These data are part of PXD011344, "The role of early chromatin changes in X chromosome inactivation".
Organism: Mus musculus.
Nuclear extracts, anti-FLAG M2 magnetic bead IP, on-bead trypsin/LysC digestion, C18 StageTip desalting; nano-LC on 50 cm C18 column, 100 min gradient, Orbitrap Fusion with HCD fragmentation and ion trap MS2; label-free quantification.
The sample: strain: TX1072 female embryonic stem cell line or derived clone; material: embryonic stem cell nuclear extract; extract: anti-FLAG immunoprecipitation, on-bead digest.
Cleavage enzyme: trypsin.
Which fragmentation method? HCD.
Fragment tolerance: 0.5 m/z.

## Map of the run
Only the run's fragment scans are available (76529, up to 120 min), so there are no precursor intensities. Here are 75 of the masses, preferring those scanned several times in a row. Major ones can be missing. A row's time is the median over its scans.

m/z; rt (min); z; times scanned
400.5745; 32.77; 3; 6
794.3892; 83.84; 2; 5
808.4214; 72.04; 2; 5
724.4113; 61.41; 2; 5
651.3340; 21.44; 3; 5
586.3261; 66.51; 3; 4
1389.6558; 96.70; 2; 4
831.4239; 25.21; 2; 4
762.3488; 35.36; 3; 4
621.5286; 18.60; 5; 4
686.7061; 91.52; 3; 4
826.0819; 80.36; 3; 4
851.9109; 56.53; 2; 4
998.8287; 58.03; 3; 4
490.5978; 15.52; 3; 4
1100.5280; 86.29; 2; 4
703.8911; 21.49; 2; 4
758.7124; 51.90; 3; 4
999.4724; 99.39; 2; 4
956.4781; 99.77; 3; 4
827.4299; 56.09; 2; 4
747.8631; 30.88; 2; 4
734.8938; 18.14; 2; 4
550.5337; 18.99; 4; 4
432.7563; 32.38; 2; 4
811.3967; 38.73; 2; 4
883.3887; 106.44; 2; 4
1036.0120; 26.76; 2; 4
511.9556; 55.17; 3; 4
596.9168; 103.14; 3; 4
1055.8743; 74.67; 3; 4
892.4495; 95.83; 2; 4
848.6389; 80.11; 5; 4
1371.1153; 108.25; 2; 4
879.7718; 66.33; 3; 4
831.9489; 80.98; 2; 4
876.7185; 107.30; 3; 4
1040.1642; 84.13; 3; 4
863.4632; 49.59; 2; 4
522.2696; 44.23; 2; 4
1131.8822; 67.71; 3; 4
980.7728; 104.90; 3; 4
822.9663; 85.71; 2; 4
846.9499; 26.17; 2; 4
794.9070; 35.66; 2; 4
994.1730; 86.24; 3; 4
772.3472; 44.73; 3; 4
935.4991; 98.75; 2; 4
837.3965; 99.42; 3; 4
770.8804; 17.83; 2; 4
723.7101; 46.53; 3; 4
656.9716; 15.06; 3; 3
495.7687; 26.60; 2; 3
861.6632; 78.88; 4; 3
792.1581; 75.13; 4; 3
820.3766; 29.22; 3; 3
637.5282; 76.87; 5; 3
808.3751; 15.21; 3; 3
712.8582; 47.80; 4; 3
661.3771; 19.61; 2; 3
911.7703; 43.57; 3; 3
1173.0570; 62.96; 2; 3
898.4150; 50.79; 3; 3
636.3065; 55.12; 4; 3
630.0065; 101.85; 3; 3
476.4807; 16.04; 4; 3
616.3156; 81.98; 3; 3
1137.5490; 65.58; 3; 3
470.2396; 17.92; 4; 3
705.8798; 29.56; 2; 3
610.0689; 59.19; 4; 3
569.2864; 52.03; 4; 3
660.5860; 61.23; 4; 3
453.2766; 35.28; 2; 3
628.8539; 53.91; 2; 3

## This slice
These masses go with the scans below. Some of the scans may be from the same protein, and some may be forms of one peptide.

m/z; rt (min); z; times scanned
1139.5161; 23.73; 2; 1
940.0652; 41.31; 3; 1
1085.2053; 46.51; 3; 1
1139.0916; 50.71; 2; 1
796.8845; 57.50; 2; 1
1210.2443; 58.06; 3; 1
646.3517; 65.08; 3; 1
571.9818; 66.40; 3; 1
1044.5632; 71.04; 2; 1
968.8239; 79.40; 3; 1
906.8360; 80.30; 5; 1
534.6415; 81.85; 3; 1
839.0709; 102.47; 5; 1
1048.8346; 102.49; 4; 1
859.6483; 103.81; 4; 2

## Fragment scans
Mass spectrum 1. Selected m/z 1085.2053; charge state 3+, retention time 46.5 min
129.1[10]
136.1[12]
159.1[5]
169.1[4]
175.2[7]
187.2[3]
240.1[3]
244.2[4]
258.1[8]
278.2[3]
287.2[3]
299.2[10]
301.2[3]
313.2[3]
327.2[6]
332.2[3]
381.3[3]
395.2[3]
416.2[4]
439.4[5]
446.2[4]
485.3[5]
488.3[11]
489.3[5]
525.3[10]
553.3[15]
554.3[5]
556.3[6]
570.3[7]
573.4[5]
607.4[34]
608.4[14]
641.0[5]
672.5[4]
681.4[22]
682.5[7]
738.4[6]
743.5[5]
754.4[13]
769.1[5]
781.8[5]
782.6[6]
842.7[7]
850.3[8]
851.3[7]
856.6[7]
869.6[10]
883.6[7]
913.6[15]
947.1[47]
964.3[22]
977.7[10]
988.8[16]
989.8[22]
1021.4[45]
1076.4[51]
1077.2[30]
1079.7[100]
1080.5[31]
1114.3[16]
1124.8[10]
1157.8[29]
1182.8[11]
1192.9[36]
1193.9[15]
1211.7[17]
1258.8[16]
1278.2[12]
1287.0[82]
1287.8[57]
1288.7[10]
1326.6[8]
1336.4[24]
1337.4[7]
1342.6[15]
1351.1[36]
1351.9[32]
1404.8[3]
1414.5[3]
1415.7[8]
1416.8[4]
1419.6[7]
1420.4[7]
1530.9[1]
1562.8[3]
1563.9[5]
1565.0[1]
Candidates:
  SAQEHQGMASGLEGTARPN[+0.9840]ILVSQTNELASR (confidence 35%)
  SAQEHQGMASGLEGTARPNILVSQ[+0.9840]TNELASR (confidence 35%)
  SAQEHQGMASGLEGTARPNILVSQTN[+0.9840]ELASR (confidence 20%)
The doubt is over which residue is modified.
Protein: Transcription factor 20 (Tcf20, Q9EPQ8)
Peak identities under the best match: 159.1 [b2+] | 175.2 [y1+] | 244.2 [y2-H2O+] | 287.2 [b3+] | 416.2 [b4+] | 446.2 [y4+] | 525.3 [a5+] | 553.3 [b5+] | 554.3 [b5+ isotope] | 681.4 [b6+] | 682.5 [b6+ isotope] | 738.4 [b7+] | 850.3 [y15++] | 856.6 [b17++] | 869.6 [b8+] | 947.1 [y27+++] | 964.3 [y18++] | 989.8 [y28+++] | 1114.3 [y21++] | 1124.8 [b22++] | 1157.8 [y22++] | 1192.9 [y23++] | 1258.8 [y24++] | 1278.2 [y25-H2O++] | 1287.0 [y25++] | 1326.6 [b13+] | 1342.6 [y26-H2O++ or y26-NH3++] | 1351.1 [y26++] | 1404.8 [b27++]

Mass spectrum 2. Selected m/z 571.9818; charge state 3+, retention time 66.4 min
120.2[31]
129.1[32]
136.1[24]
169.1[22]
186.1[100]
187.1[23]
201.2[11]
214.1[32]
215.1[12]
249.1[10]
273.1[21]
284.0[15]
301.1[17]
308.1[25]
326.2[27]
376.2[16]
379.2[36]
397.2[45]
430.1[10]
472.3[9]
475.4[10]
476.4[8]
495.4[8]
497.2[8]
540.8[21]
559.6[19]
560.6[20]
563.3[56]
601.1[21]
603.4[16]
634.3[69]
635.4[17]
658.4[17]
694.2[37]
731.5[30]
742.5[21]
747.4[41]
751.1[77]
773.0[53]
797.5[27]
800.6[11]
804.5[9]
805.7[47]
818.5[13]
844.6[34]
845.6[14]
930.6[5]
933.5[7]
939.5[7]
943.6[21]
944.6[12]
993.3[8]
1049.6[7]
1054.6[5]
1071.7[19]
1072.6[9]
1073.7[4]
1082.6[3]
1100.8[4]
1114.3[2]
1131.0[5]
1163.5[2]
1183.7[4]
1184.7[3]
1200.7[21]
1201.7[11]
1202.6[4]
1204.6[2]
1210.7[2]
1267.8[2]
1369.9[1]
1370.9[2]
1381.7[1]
Candidates:
  NVNWEQVIQQVTKK (confidence 99%)
Protein: Zinc finger protein 106 (Znf106, O88466)
Peak identities: 129.1 [y1-H2O+] | 186.1 [a2+] | 214.1 [b2+] | 376.2 [y3+] | 472.3 [y8++] | 475.4 [y4+] | 497.2 [b4-NH3+] | 601.1 [y10++] | 603.4 [y5+] | 694.2 [y11++] | 731.5 [y6+] | 751.1 [y12++] | 800.6 [y13++] | 844.6 [y7+] | 845.6 [y7+ isotope] | 943.6 [y8+] | 944.6 [y8+ isotope] | 1054.6 [y9-NH3+] | 1071.7 [y9+] | 1072.6 [y9+ isotope] | 1183.7 [y10-NH3+] | 1184.7 [y10-NH3+ isotope] | 1200.7 [y10+] | 1201.7 [y10+ isotope]

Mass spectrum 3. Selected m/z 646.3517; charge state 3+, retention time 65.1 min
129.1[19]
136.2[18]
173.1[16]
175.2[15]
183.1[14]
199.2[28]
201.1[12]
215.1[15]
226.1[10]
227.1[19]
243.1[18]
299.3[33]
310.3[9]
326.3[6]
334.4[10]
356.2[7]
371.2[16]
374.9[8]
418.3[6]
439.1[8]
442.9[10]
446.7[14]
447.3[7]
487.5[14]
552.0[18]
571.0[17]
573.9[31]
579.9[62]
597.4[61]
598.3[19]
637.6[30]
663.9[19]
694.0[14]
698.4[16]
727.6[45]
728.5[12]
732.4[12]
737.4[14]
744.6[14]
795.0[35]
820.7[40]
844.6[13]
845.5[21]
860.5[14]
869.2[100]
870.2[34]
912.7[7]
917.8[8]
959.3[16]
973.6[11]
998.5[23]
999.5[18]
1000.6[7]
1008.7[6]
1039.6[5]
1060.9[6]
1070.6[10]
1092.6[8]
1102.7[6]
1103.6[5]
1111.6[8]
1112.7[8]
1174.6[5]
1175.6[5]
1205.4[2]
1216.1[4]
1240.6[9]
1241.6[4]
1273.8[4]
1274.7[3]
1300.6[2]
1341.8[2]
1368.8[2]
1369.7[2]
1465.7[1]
Candidates:
  LSPWNRIPQFTPEVPR (confidence 99%)
Protein: PR domain zinc finger protein 14 (Prdm14, E9Q3T6)
Peak identities: 173.1 [a2+] | 175.2 [y1+] | 183.1 [b2-H2O+] | 201.1 [b2+] | 299.3 [y5++] | 371.2 [y3+] | 447.3 [y11+++] | 487.5 [y8++] | 573.9 [y14-H2O+++] | 579.9 [y14+++] | 597.4 [y5+] | 698.4 [y6+] | 727.6 [y12++] | 737.4 [b6-NH3+] | 820.7 [y13++] | 845.5 [y7+] | 869.2 [y14++] | 912.7 [y15++] | 973.6 [y8+] | 1070.6 [y9+] | 1092.6 [b9+]

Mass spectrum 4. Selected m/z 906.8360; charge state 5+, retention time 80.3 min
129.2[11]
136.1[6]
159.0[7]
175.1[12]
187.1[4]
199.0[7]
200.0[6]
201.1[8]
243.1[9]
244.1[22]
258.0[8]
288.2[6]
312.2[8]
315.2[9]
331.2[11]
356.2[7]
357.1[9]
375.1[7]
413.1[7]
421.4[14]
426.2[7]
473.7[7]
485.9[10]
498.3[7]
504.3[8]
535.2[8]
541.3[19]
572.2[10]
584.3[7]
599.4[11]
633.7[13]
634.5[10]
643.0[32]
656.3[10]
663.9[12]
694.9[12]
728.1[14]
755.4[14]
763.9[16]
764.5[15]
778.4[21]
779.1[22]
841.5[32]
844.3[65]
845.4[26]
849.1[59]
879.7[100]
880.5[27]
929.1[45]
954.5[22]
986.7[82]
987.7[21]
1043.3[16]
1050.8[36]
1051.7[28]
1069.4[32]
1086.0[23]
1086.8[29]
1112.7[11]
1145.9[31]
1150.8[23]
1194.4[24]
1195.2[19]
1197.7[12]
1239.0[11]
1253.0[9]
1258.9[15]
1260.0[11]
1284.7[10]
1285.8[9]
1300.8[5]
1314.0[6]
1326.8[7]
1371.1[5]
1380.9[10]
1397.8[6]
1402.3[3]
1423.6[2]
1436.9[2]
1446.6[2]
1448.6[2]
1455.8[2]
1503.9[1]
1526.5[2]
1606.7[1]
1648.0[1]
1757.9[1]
Candidates:
  LRAENQELDQSLELMDQESEAQDVAMTQTLQSLKDTQHR selected as M+1 (confidence 80%)
Protein: HAUS augmin-like complex subunit 5 (Haus5, Q9D786), if the peptide is right
Peak identities: 175.1 [y1+] | 312.2 [y2+] | 357.1 [b6++] | 421.4 [b7++] | 535.2 [b9++] | 541.3 [y4+] | 584.3 [b5+] | 599.4 [b10++] | 643.0 [b11++] | 656.3 [y5+] | 663.9 [y11++] | 728.1 [y12++] | 763.9 [b13++] | 778.4 [y13++] | 841.5 [b7+] | 844.3 [y14++] | 879.7 [y15++] | 929.1 [y16++] | 954.5 [b8+] | 986.7 [y17++] | 1050.8 [y18++] | 1069.4 [b9+] | 1086.0 [y19++] | 1112.7 [y9+] | 1150.8 [y20++] | 1194.4 [y21++] | 1197.7 [b10+] | 1258.9 [y22++] | 1284.7 [b11+] | 1285.8 [b11+ isotope] | 1326.8 [y11+] | 1371.1 [y24-H2O++] | 1397.8 [b12+] | 1757.9 [y15+]

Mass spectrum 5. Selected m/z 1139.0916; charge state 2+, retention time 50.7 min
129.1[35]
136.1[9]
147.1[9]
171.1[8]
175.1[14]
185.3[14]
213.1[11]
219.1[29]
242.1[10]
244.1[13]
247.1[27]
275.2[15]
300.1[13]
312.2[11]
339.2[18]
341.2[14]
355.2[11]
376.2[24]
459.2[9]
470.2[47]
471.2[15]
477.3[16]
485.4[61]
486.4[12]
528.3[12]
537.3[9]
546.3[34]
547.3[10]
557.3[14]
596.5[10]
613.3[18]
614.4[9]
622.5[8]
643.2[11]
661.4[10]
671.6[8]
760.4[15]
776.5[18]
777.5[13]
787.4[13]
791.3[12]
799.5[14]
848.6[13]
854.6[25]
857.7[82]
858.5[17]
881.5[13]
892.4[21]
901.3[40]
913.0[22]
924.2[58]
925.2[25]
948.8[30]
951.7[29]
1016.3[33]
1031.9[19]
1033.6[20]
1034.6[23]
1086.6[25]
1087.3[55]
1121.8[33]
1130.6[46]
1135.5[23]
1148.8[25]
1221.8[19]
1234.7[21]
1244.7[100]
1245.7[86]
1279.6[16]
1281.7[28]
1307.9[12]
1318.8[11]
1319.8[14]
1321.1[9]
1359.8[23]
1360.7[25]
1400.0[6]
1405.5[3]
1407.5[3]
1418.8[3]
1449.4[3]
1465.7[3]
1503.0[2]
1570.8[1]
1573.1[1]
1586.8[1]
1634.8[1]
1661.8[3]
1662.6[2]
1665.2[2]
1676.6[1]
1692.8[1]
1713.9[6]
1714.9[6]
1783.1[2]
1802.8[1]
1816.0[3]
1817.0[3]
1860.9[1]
Candidates:
  FVETSPSGLDPNASVYQPLKK (confidence 99%)
Protein: Macoilin (Maco1, Q7TQE6)
Peak identities: 129.1 [y1-H2O+] | 136.1 [immonium Y] | 147.1 [y1+] | 219.1 [a2+] | 247.1 [b2+] | 275.2 [y2+] | 376.2 [b3+] | 459.2 [b4-H2O+] | 477.3 [b4+] | 485.4 [y4+] | 486.4 [y4+ isotope] | 546.3 [b5-H2O+] | 547.3 [b5-H2O+ isotope] | 613.3 [y5+] | 614.4 [y5+ isotope] | 643.2 [b6-H2O+] | 661.4 [b6+] | 671.6 [y12-H2O++] | 776.5 [y6+] | 787.4 [b8-H2O+] | 848.6 [y16-H2O++] | 857.7 [y16++] | 901.3 [y17++] | 951.7 [y18++] | 1016.3 [y19++] | 1033.6 [y9+] | 1244.7 [y11+] | 1245.7 [y11+ isotope] | 1359.8 [y12+] | 1713.9 [y16+] | 1714.9 [y16+ isotope]

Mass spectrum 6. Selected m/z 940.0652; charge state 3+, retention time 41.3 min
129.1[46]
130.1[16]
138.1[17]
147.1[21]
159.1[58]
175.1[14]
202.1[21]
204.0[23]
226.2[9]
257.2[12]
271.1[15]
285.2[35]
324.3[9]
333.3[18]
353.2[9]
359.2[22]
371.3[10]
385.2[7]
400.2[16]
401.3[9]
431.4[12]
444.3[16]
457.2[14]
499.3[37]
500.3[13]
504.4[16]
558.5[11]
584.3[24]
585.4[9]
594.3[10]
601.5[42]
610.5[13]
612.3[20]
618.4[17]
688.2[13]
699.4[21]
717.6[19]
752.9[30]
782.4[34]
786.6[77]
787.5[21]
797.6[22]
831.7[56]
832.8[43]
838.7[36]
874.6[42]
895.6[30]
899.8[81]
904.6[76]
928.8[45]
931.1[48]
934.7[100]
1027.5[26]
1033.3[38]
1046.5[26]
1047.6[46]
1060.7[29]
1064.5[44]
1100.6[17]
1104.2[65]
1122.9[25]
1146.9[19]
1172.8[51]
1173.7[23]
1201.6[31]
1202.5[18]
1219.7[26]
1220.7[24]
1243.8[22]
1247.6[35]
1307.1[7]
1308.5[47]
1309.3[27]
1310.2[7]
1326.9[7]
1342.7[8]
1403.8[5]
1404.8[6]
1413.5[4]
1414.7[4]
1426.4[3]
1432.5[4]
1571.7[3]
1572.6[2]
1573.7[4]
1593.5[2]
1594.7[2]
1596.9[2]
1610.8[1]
Candidates:
  NSSWHSEGTGGFPSWHMNNSNGNWK (confidence 99%)
Protein: Zinc finger protein 106 (Znf106, O88466)
Peak identities: 129.1 [y1-H2O+] | 147.1 [y1+] | 159.1 [immonium W] | 202.1 [b2+] | 271.1 [b3-H2O+] | 333.3 [y2+] | 353.2 [y6++] | 457.2 [b4-H2O+] | 504.4 [y4+] | 584.3 [a5+] | 594.3 [b5-H2O+] | 601.5 [y10++] | 612.3 [b5+] | 618.4 [y5+] | 699.4 [b6+] | 782.4 [y21+++] | 786.6 [y13++] | 1046.5 [y9-H2O+] | 1060.7 [y19++] | 1064.5 [y9+] | 1100.6 [b11+] | 1104.2 [y20++] | 1172.8 [y21++] | 1201.6 [y10+] | 1202.5 [y10+ isotope] | 1243.8 [b23++] | 1247.6 [b12+] | 1571.7 [y13+] | 1572.6 [y13+ isotope]

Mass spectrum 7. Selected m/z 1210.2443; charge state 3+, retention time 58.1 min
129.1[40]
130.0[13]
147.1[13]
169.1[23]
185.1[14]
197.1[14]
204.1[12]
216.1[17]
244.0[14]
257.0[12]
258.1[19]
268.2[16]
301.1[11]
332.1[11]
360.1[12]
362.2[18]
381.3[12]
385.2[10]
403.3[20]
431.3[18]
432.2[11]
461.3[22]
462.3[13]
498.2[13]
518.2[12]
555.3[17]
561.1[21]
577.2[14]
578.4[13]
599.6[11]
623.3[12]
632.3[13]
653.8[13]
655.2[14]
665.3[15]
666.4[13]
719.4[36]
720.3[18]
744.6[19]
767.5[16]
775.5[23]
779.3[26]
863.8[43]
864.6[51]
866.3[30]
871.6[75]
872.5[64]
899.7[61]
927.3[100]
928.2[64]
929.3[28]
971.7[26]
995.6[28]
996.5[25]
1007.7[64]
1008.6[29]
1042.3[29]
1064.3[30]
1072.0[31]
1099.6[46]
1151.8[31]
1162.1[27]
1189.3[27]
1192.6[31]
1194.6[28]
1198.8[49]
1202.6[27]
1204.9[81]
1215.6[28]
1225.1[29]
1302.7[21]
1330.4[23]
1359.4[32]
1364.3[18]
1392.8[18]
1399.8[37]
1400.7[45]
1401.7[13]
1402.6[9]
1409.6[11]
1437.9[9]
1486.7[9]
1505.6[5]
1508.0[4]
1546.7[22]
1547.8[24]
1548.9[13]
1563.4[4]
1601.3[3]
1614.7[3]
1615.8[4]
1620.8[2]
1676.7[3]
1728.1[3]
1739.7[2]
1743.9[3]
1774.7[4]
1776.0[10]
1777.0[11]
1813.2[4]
Candidates:
  APVYSFFTGEGTGKEN[+0.9840]EAQQSPSPNTALSAAQSQK (confidence 25%)
  APVYSFFTGEGTGKENEAQQ[+0.9840]SPSPNTALSAAQSQK (confidence 20%)
  APVYSFFTGEGTGKENEAQQSPSPNTALSAAQSQK selected as M+1 (confidence 20%)
  APVYSFFTGEGTGKENEAQ[+0.9840]QSPSPNTALSAAQSQK (confidence 20%)
A deamidated peptide is hard to tell from a heavier isotope of the unmodified one.
Protein: Zinc finger protein 106 (Znf106, O88466)
Peak identities under the best match: 129.1 [y1-H2O+] | 147.1 [y1+] | 169.1 [b2+] | 268.2 [b3+] | 362.2 [y3+] | 403.3 [a4+] | 431.3 [b4+] | 518.2 [b5+] | 561.1 [y5+] | 632.3 [y6+] | 665.3 [b6+] | 719.4 [y7+] | 720.3 [y7+ isotope] | 871.6 [y17++] | 899.7 [b17-H2O++] | 1007.7 [b19++] | 1072.0 [b20++] | 1099.6 [b10+] | 1198.8 [b23-H2O++] | 1215.6 [y12+] | 1302.7 [y13+] | 1330.4 [y26++] | 1399.8 [y14+] | 1409.6 [y28++] | 1486.7 [y15+] | 1614.7 [y16+] | 1615.8 [y16+ isotope]

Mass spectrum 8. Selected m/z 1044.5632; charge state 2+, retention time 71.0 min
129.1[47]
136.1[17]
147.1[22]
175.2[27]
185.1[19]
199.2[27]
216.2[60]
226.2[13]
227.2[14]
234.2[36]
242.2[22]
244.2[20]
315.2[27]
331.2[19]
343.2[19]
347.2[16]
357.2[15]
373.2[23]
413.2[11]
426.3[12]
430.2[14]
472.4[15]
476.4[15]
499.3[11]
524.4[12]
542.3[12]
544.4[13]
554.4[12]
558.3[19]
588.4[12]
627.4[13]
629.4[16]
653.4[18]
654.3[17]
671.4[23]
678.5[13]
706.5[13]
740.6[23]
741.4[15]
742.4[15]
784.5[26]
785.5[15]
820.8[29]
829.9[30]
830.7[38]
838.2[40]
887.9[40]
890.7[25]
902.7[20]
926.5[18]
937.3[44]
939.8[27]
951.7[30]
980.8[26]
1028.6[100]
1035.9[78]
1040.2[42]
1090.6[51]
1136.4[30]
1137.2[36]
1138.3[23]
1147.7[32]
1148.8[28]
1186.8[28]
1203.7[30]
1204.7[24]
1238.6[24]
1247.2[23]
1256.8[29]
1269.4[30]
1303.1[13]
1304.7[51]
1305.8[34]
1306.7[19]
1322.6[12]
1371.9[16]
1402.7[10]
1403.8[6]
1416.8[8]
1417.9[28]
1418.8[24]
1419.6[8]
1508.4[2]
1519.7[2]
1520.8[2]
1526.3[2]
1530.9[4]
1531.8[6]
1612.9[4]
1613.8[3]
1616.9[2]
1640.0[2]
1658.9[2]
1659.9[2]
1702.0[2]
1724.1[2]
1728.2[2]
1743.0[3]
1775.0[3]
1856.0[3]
Candidates:
  SQVDQLLTISLREEELSK (confidence 99%)
Protein: Zinc finger protein 106 (Znf106, O88466)
Peak identities: 129.1 [y1-H2O+] | 147.1 [y1+] | 199.2 [b2-NH3+] | 216.2 [b2+] | 234.2 [y2+] | 315.2 [b3+] | 347.2 [y3+] | 413.2 [b4-NH3+] | 430.2 [b4+] | 476.4 [y4+] | 558.3 [b5+] | 588.4 [y5-NH3+] | 653.4 [b6-H2O+] | 671.4 [b6+] | 784.5 [b7+] | 785.5 [b7+ isotope] | 829.9 [y14++] | 887.9 [y15++] | 937.3 [y16++] | 1035.9 [precursor-H2O++] | 1090.6 [y9+] | 1203.7 [y10+] | 1204.7 [y10+ isotope] | 1304.7 [y11+] | 1305.8 [y11+ isotope] | 1417.9 [y12+] | 1418.8 [y12+ isotope] | 1530.9 [y13+] | 1612.9 [b14+] | 1613.8 [b14+ isotope] | 1856.0 [y16-NH3+]

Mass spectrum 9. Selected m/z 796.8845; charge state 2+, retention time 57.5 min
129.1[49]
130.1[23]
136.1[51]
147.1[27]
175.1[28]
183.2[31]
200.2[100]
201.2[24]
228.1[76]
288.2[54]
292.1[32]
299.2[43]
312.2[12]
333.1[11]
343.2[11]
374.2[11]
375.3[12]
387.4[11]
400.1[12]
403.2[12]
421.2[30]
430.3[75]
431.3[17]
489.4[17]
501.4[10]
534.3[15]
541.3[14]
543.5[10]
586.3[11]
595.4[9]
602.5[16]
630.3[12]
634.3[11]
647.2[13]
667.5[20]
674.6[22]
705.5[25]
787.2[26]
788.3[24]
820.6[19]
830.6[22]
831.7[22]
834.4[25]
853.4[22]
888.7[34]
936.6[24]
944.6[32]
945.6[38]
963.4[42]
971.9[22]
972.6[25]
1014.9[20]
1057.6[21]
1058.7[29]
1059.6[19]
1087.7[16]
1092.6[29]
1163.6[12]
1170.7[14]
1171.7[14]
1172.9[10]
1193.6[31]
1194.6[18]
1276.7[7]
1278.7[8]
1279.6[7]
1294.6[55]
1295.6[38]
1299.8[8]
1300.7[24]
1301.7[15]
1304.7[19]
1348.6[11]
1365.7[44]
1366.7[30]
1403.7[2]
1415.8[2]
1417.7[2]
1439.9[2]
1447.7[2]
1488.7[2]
Candidates:
  NLATTEEEFQPWK (confidence 99%)
Protein: PR domain zinc finger protein 14 (Prdm14, E9Q3T6)
Peak identities: 129.1 [y1-H2O+] | 147.1 [y1+] | 200.2 [a2+] | 228.1 [b2+] | 299.2 [b3+] | 333.1 [y2+] | 400.1 [b4+] | 430.3 [y3+] | 431.3 [y3+ isotope] | 501.4 [b5+] | 541.3 [y4-NH3+] | 630.3 [b6+] | 705.5 [y5+] | 834.4 [y6+] | 963.4 [y7+] | 1092.6 [y8+] | 1163.6 [b10+] | 1193.6 [y9+] | 1194.6 [y9+ isotope] | 1276.7 [y10-H2O+] | 1294.6 [y10+] | 1295.6 [y10+ isotope] | 1348.6 [y11-NH3+] | 1365.7 [y11+] | 1366.7 [y11+ isotope]

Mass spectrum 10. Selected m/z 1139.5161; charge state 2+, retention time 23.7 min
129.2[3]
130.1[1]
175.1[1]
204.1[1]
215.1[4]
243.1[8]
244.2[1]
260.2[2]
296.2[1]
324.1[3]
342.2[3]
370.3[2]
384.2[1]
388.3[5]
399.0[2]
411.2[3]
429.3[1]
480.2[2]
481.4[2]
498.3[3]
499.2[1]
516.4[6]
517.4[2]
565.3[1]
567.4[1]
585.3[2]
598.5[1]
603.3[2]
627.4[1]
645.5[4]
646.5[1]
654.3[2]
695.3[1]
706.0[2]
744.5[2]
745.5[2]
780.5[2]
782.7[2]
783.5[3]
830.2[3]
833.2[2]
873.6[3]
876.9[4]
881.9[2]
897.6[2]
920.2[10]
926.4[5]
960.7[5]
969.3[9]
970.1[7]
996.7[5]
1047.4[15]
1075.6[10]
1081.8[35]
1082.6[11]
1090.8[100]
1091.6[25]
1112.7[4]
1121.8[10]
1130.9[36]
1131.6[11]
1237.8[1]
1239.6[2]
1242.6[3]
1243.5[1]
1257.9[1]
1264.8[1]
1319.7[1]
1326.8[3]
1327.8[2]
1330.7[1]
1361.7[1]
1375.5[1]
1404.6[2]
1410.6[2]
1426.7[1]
Candidates:
  ELVSSSSSGSDS[+79.9663]DSEVEKKLK (confidence 55%)
  ELVSSSSS[+79.9663]GSDSDSEVEKKLK (confidence 15%)
  ELVSSSSSGS[+79.9663]DSDSEVEKKLK (confidence 10%)
  ELVSSSS[+79.9663]SGSDSDSEVEKKLK (confidence 10%)
The doubt is over which residue is modified.
Protein: Activated RNA polymerase II transcriptional coactivator p15 (Sub1, P11031)
Peak identities under the best match: 129.2 [y1-H2O+] | 215.1 [a2+] | 243.1 [b2+] | 260.2 [y2+] | 324.1 [b3-H2O+] | 342.2 [b3+] | 388.3 [y3+] | 411.2 [b4-H2O+] | 498.3 [b5-H2O+] | 516.4 [y4+] | 517.4 [y4+ isotope] | 645.5 [y5+] | 646.5 [y5+ isotope] | 744.5 [y6+] | 873.6 [y7+] | 876.9 [y17-H3PO4++] | 920.2 [y18-H3PO4++] | 960.7 [y8+] | 969.3 [y18++ or y19-H3PO4++] | 1075.6 [y9+] | 1090.8 [precursor-H3PO4++] | 1130.9 [precursor-H2O++] | 1242.6 [y10+] | 1243.5 [y10+ isotope]

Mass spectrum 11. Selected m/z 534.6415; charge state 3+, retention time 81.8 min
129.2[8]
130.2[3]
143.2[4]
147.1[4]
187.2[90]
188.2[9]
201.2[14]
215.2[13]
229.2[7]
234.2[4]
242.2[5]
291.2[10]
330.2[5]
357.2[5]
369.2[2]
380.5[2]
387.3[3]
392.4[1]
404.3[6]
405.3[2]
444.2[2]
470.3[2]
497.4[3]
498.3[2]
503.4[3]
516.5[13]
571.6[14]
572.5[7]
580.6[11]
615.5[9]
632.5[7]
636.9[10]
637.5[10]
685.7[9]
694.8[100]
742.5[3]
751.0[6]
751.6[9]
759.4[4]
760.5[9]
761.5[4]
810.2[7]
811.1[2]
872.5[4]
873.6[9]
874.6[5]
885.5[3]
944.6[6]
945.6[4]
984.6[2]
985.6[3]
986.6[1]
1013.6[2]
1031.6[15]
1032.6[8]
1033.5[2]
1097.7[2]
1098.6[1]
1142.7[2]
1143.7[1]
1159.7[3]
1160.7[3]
Candidates:
  TLDLQSALKEVIGSK (confidence 99%)
Protein: Zinc finger protein 106 (Znf106, O88466)
Peak identities: 129.2 [y1-H2O+] | 147.1 [y1+] | 187.2 [a2+] | 215.2 [b2+] | 234.2 [y2+] | 291.2 [y3+] | 330.2 [b3+] | 404.3 [y4+] | 405.3 [y4+ isotope] | 503.4 [y5+] | 516.5 [y10++] | 580.6 [y11++] | 632.5 [y6+] | 636.9 [y12++] | 685.7 [y13-H2O++ or y13-NH3++] | 694.8 [y13++] | 751.0 [y14++] | 760.5 [y7+] | 761.5 [y7+ isotope] | 873.6 [y8+] | 874.6 [y8+ isotope] | 944.6 [y9+] | 945.6 [y9+ isotope] | 1031.6 [y10+] | 1032.6 [y10+ isotope] | 1159.7 [y11+] | 1160.7 [y11+ isotope]

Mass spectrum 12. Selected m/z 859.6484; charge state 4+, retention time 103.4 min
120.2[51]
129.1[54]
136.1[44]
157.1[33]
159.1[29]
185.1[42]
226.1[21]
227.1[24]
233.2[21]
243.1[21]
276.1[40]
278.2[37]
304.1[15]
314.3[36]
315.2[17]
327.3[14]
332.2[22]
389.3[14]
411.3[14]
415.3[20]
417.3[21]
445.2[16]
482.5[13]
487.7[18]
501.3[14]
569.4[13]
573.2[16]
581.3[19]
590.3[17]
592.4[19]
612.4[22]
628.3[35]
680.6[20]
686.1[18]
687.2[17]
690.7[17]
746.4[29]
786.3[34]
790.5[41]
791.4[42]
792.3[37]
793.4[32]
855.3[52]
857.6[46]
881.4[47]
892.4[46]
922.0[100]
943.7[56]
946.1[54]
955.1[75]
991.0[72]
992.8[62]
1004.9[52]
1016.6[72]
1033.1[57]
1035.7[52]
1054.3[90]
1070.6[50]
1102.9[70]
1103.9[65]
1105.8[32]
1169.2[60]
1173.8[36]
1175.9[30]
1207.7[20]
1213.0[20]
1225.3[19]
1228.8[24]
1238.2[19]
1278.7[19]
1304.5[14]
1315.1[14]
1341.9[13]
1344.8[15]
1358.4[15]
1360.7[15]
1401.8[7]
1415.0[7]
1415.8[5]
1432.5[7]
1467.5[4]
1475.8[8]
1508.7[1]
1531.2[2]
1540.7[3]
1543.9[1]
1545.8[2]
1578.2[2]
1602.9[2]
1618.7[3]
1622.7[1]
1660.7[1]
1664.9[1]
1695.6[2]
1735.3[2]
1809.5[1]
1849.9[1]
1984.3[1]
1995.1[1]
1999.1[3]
Candidates: no reliable match

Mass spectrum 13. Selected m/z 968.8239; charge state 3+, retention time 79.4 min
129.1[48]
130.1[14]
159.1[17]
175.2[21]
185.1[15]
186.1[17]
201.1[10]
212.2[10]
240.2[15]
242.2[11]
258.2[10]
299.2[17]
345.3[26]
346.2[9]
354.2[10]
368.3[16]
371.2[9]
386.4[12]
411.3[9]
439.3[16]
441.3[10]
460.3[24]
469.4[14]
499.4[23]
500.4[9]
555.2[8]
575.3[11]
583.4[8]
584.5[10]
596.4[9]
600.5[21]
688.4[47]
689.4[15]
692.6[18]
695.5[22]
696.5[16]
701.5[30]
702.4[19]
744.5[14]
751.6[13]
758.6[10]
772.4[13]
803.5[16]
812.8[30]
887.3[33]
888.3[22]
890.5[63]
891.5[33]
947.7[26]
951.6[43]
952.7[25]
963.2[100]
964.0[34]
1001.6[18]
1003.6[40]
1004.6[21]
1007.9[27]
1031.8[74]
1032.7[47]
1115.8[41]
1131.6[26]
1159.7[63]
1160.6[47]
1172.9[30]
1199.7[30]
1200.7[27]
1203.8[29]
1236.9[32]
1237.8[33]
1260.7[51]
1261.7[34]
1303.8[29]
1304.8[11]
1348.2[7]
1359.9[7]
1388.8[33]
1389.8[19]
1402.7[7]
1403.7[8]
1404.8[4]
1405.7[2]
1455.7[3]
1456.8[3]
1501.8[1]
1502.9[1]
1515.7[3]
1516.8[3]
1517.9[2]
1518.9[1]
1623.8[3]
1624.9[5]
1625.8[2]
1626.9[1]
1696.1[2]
Candidates:
  KGISLNMEQWSQ[+0.9840]LKEQISDIDDAVR (confidence 55%)
  KGISLNMEQWSQLKEQISDIDDAVR selected as M+1 (confidence 30%)
A deamidated peptide is hard to tell from a heavier isotope of the unmodified one.
Protein: Activated RNA polymerase II transcriptional coactivator p15 (Sub1, P11031), if the peptide is right
Peak identities under the best match: 159.1 [immonium W] | 175.2 [y1+] | 186.1 [b2+] | 299.2 [b3+] | 345.3 [y3+] | 368.3 [b4-H2O+] | 386.4 [b4+] | 460.3 [y4+] | 499.4 [b5+] | 500.4 [b5+ isotope] | 575.3 [y5+] | 596.4 [b6-NH3+] | 688.4 [y6+] | 689.4 [y6+ isotope] | 701.5 [b18+++] | 744.5 [b7+] | 751.6 [y13++] | 803.5 [y7+] | 887.3 [b15++] | 890.5 [y8+] | 891.5 [y8+ isotope] | 951.6 [b16++] | 963.2 [precursor-H2O+++] | 1001.6 [b9+] | 1003.6 [y9+] | 1004.6 [y9+ isotope] | 1131.6 [y10+] | 1159.7 [a10+] | 1203.8 [y20++] | 1260.7 [y11+] | 1261.7 [y11+ isotope] | 1303.8 [y22++] | 1388.8 [y24++ or y12+] | 1403.7 [b12+] | 1404.8 [b12+ isotope] | 1501.8 [y13+] | 1502.9 [y13+ isotope] | 1516.8 [b13+] | 1517.9 [b13+ isotope]

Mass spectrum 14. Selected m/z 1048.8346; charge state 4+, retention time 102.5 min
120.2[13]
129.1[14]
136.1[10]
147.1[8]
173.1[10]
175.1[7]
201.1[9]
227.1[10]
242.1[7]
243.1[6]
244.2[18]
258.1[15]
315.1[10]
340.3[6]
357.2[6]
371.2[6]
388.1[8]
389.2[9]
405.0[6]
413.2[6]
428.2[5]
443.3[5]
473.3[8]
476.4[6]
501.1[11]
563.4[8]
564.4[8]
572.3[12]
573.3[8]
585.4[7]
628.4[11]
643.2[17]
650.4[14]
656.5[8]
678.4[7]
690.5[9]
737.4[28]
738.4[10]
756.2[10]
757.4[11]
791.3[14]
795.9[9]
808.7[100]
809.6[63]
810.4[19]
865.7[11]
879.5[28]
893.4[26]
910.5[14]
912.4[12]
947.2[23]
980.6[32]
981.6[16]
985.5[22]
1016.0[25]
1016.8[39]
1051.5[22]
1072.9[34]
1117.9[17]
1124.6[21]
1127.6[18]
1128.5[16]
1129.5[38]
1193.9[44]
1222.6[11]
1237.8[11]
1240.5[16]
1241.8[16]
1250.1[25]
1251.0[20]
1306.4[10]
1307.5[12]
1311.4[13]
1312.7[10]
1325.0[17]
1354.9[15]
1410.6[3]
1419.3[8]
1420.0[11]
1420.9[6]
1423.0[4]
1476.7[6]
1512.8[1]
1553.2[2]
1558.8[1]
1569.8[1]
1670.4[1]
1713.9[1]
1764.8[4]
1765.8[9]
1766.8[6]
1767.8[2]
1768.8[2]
Candidates:
  GKEIDIDDVAAINPELLQ[+0.9840]LLPLRPKDSLPLQENVTVPK (confidence 20%)
  GKEIDIDDVAAINPELLQLLPLRPKDSLPLQEN[+0.9840]VTVPK (confidence 15%)
  GKEIDIDDVAAINPELLQLLPLRPKDSLPLQ[+0.9840]ENVTVPK (confidence 15%)
  GKEIDIDDVAAIN[+0.9840]PELLQLLPLRPKDSLPLQENVTVPK (confidence 10%)
The doubt is over which residue is modified.
Protein: Kinesin-like protein KIF2C (Kif2c, Q922S8), if the peptide is right
Peak identities under the best match: 129.1 [y1-H2O+] | 147.1 [y1+] | 227.1 [y2-NH3+] | 244.2 [y2+] | 315.1 [b3+] | 428.2 [b4+] | 628.4 [a6+] | 656.5 [b6+] | 791.3 [b15++] | 947.2 [y25+++] | 985.5 [b9+] | 1072.9 [y19++] | 1124.6 [y10+] | 1127.6 [b11+] | 1128.5 [b11+ isotope] | 1129.5 [y20++] | 1193.9 [y21++] | 1237.8 [y11+] | 1240.5 [b12+] | 1420.0 [y25++] | 1476.7 [y26++]

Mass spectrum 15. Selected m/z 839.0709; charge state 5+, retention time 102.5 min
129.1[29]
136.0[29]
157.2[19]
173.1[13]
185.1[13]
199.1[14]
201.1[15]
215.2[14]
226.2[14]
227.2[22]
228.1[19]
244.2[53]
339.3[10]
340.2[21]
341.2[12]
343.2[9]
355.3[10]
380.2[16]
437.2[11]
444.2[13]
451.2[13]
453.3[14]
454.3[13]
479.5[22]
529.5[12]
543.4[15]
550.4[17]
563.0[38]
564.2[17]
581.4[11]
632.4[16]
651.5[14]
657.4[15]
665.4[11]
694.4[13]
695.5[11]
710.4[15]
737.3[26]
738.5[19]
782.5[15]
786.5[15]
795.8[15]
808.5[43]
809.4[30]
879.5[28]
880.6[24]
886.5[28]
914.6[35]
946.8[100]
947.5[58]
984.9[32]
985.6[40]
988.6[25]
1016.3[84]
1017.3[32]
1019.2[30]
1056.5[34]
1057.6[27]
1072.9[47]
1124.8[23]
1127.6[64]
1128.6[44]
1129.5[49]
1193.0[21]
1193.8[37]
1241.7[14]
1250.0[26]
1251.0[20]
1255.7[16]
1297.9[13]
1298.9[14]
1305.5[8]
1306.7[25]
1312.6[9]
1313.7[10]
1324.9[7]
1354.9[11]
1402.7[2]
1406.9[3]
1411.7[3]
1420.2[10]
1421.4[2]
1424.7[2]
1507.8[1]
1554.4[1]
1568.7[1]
Candidates:
  GKEIDIDDVAAINPELLQLLPLRPKDSLPLQENVTVPK (confidence 99%)
Protein: Kinesin-like protein KIF2C (Kif2c, Q922S8)
Peak identities: 129.1 [y1-H2O+] | 226.2 [y2-H2O+] | 227.2 [y2-NH3+] | 244.2 [y2+] | 343.2 [y3+] | 543.4 [y5+ or b5+] | 563.0 [y10++] | 657.4 [y6+] | 786.5 [y7+] | 886.5 [b8+] | 914.6 [y8+] | 946.8 [y25+++] | 984.9 [y26+++] | 985.6 [b9+ or b27+++] | 1056.5 [b10+] | 1057.6 [b10+ isotope] | 1072.9 [y19++] | 1124.8 [y10+] | 1127.6 [b11+] | 1128.6 [b11+ isotope] | 1129.5 [y20++ or b21++] | 1306.7 [y23++ or y12-H2O+] | 1324.9 [y12+] | 1354.9 [b13+]

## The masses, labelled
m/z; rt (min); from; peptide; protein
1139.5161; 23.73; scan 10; ELVSSSSSGSDS[+79.9663]DSEVEKKLK (site uncertain); Sub1
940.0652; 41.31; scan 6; NSSWHSEGTGGFPSWHMNNSNGNWK; Znf106
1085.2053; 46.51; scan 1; SAQEHQGMASGLEGTARPN[+0.9840]ILVSQTNELASR (site uncertain); Tcf20
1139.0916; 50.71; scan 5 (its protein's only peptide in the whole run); FVETSPSGLDPNASVYQPLKK; Maco1 (rests on one peptide)
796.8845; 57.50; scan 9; NLATTEEEFQPWK; Prdm14
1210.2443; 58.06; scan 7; APVYSFFTGEGTGKEN[+0.9840]EAQQSPSPNTALSAAQSQK (uncertain); Znf106
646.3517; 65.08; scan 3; LSPWNRIPQFTPEVPR; Prdm14
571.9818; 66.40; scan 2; NVNWEQVIQQVTKK; Znf106
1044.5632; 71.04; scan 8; SQVDQLLTISLREEELSK; Znf106
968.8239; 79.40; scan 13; KGISLNMEQWSQ[+0.9840]LKEQISDIDDAVR (uncertain); Sub1, if the peptide is right
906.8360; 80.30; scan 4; LRAENQELDQSLELMDQESEAQDVAMTQTLQSLKDTQHR selected as M+1 (uncertain); Haus5, if the peptide is right
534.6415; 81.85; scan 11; TLDLQSALKEVIGSK; Znf106
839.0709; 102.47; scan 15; GKEIDIDDVAAINPELLQLLPLRPKDSLPLQENVTVPK; Kif2c
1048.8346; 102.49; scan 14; GKEIDIDDVAAINPELLQ[+0.9840]LLPLRPKDSLPLQENVTVPK (only a guess); Kif2c, if the peptide is right
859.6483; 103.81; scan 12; not assigned; -

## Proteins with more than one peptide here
- Scans 2, 6, 7, 8 and 11: 5 peptides of Zinc finger protein 106 (Znf106, O88466). These scans cover residues 224-248, 376-390, 805-818, 887-921 and 1063-1080 of its 1888 residues.
- Scans 3 and 9: 2 peptides of PR domain zinc finger protein 14 (Prdm14, E9Q3T6). These scans cover residues 41-53 and 96-111 of its 561 residues.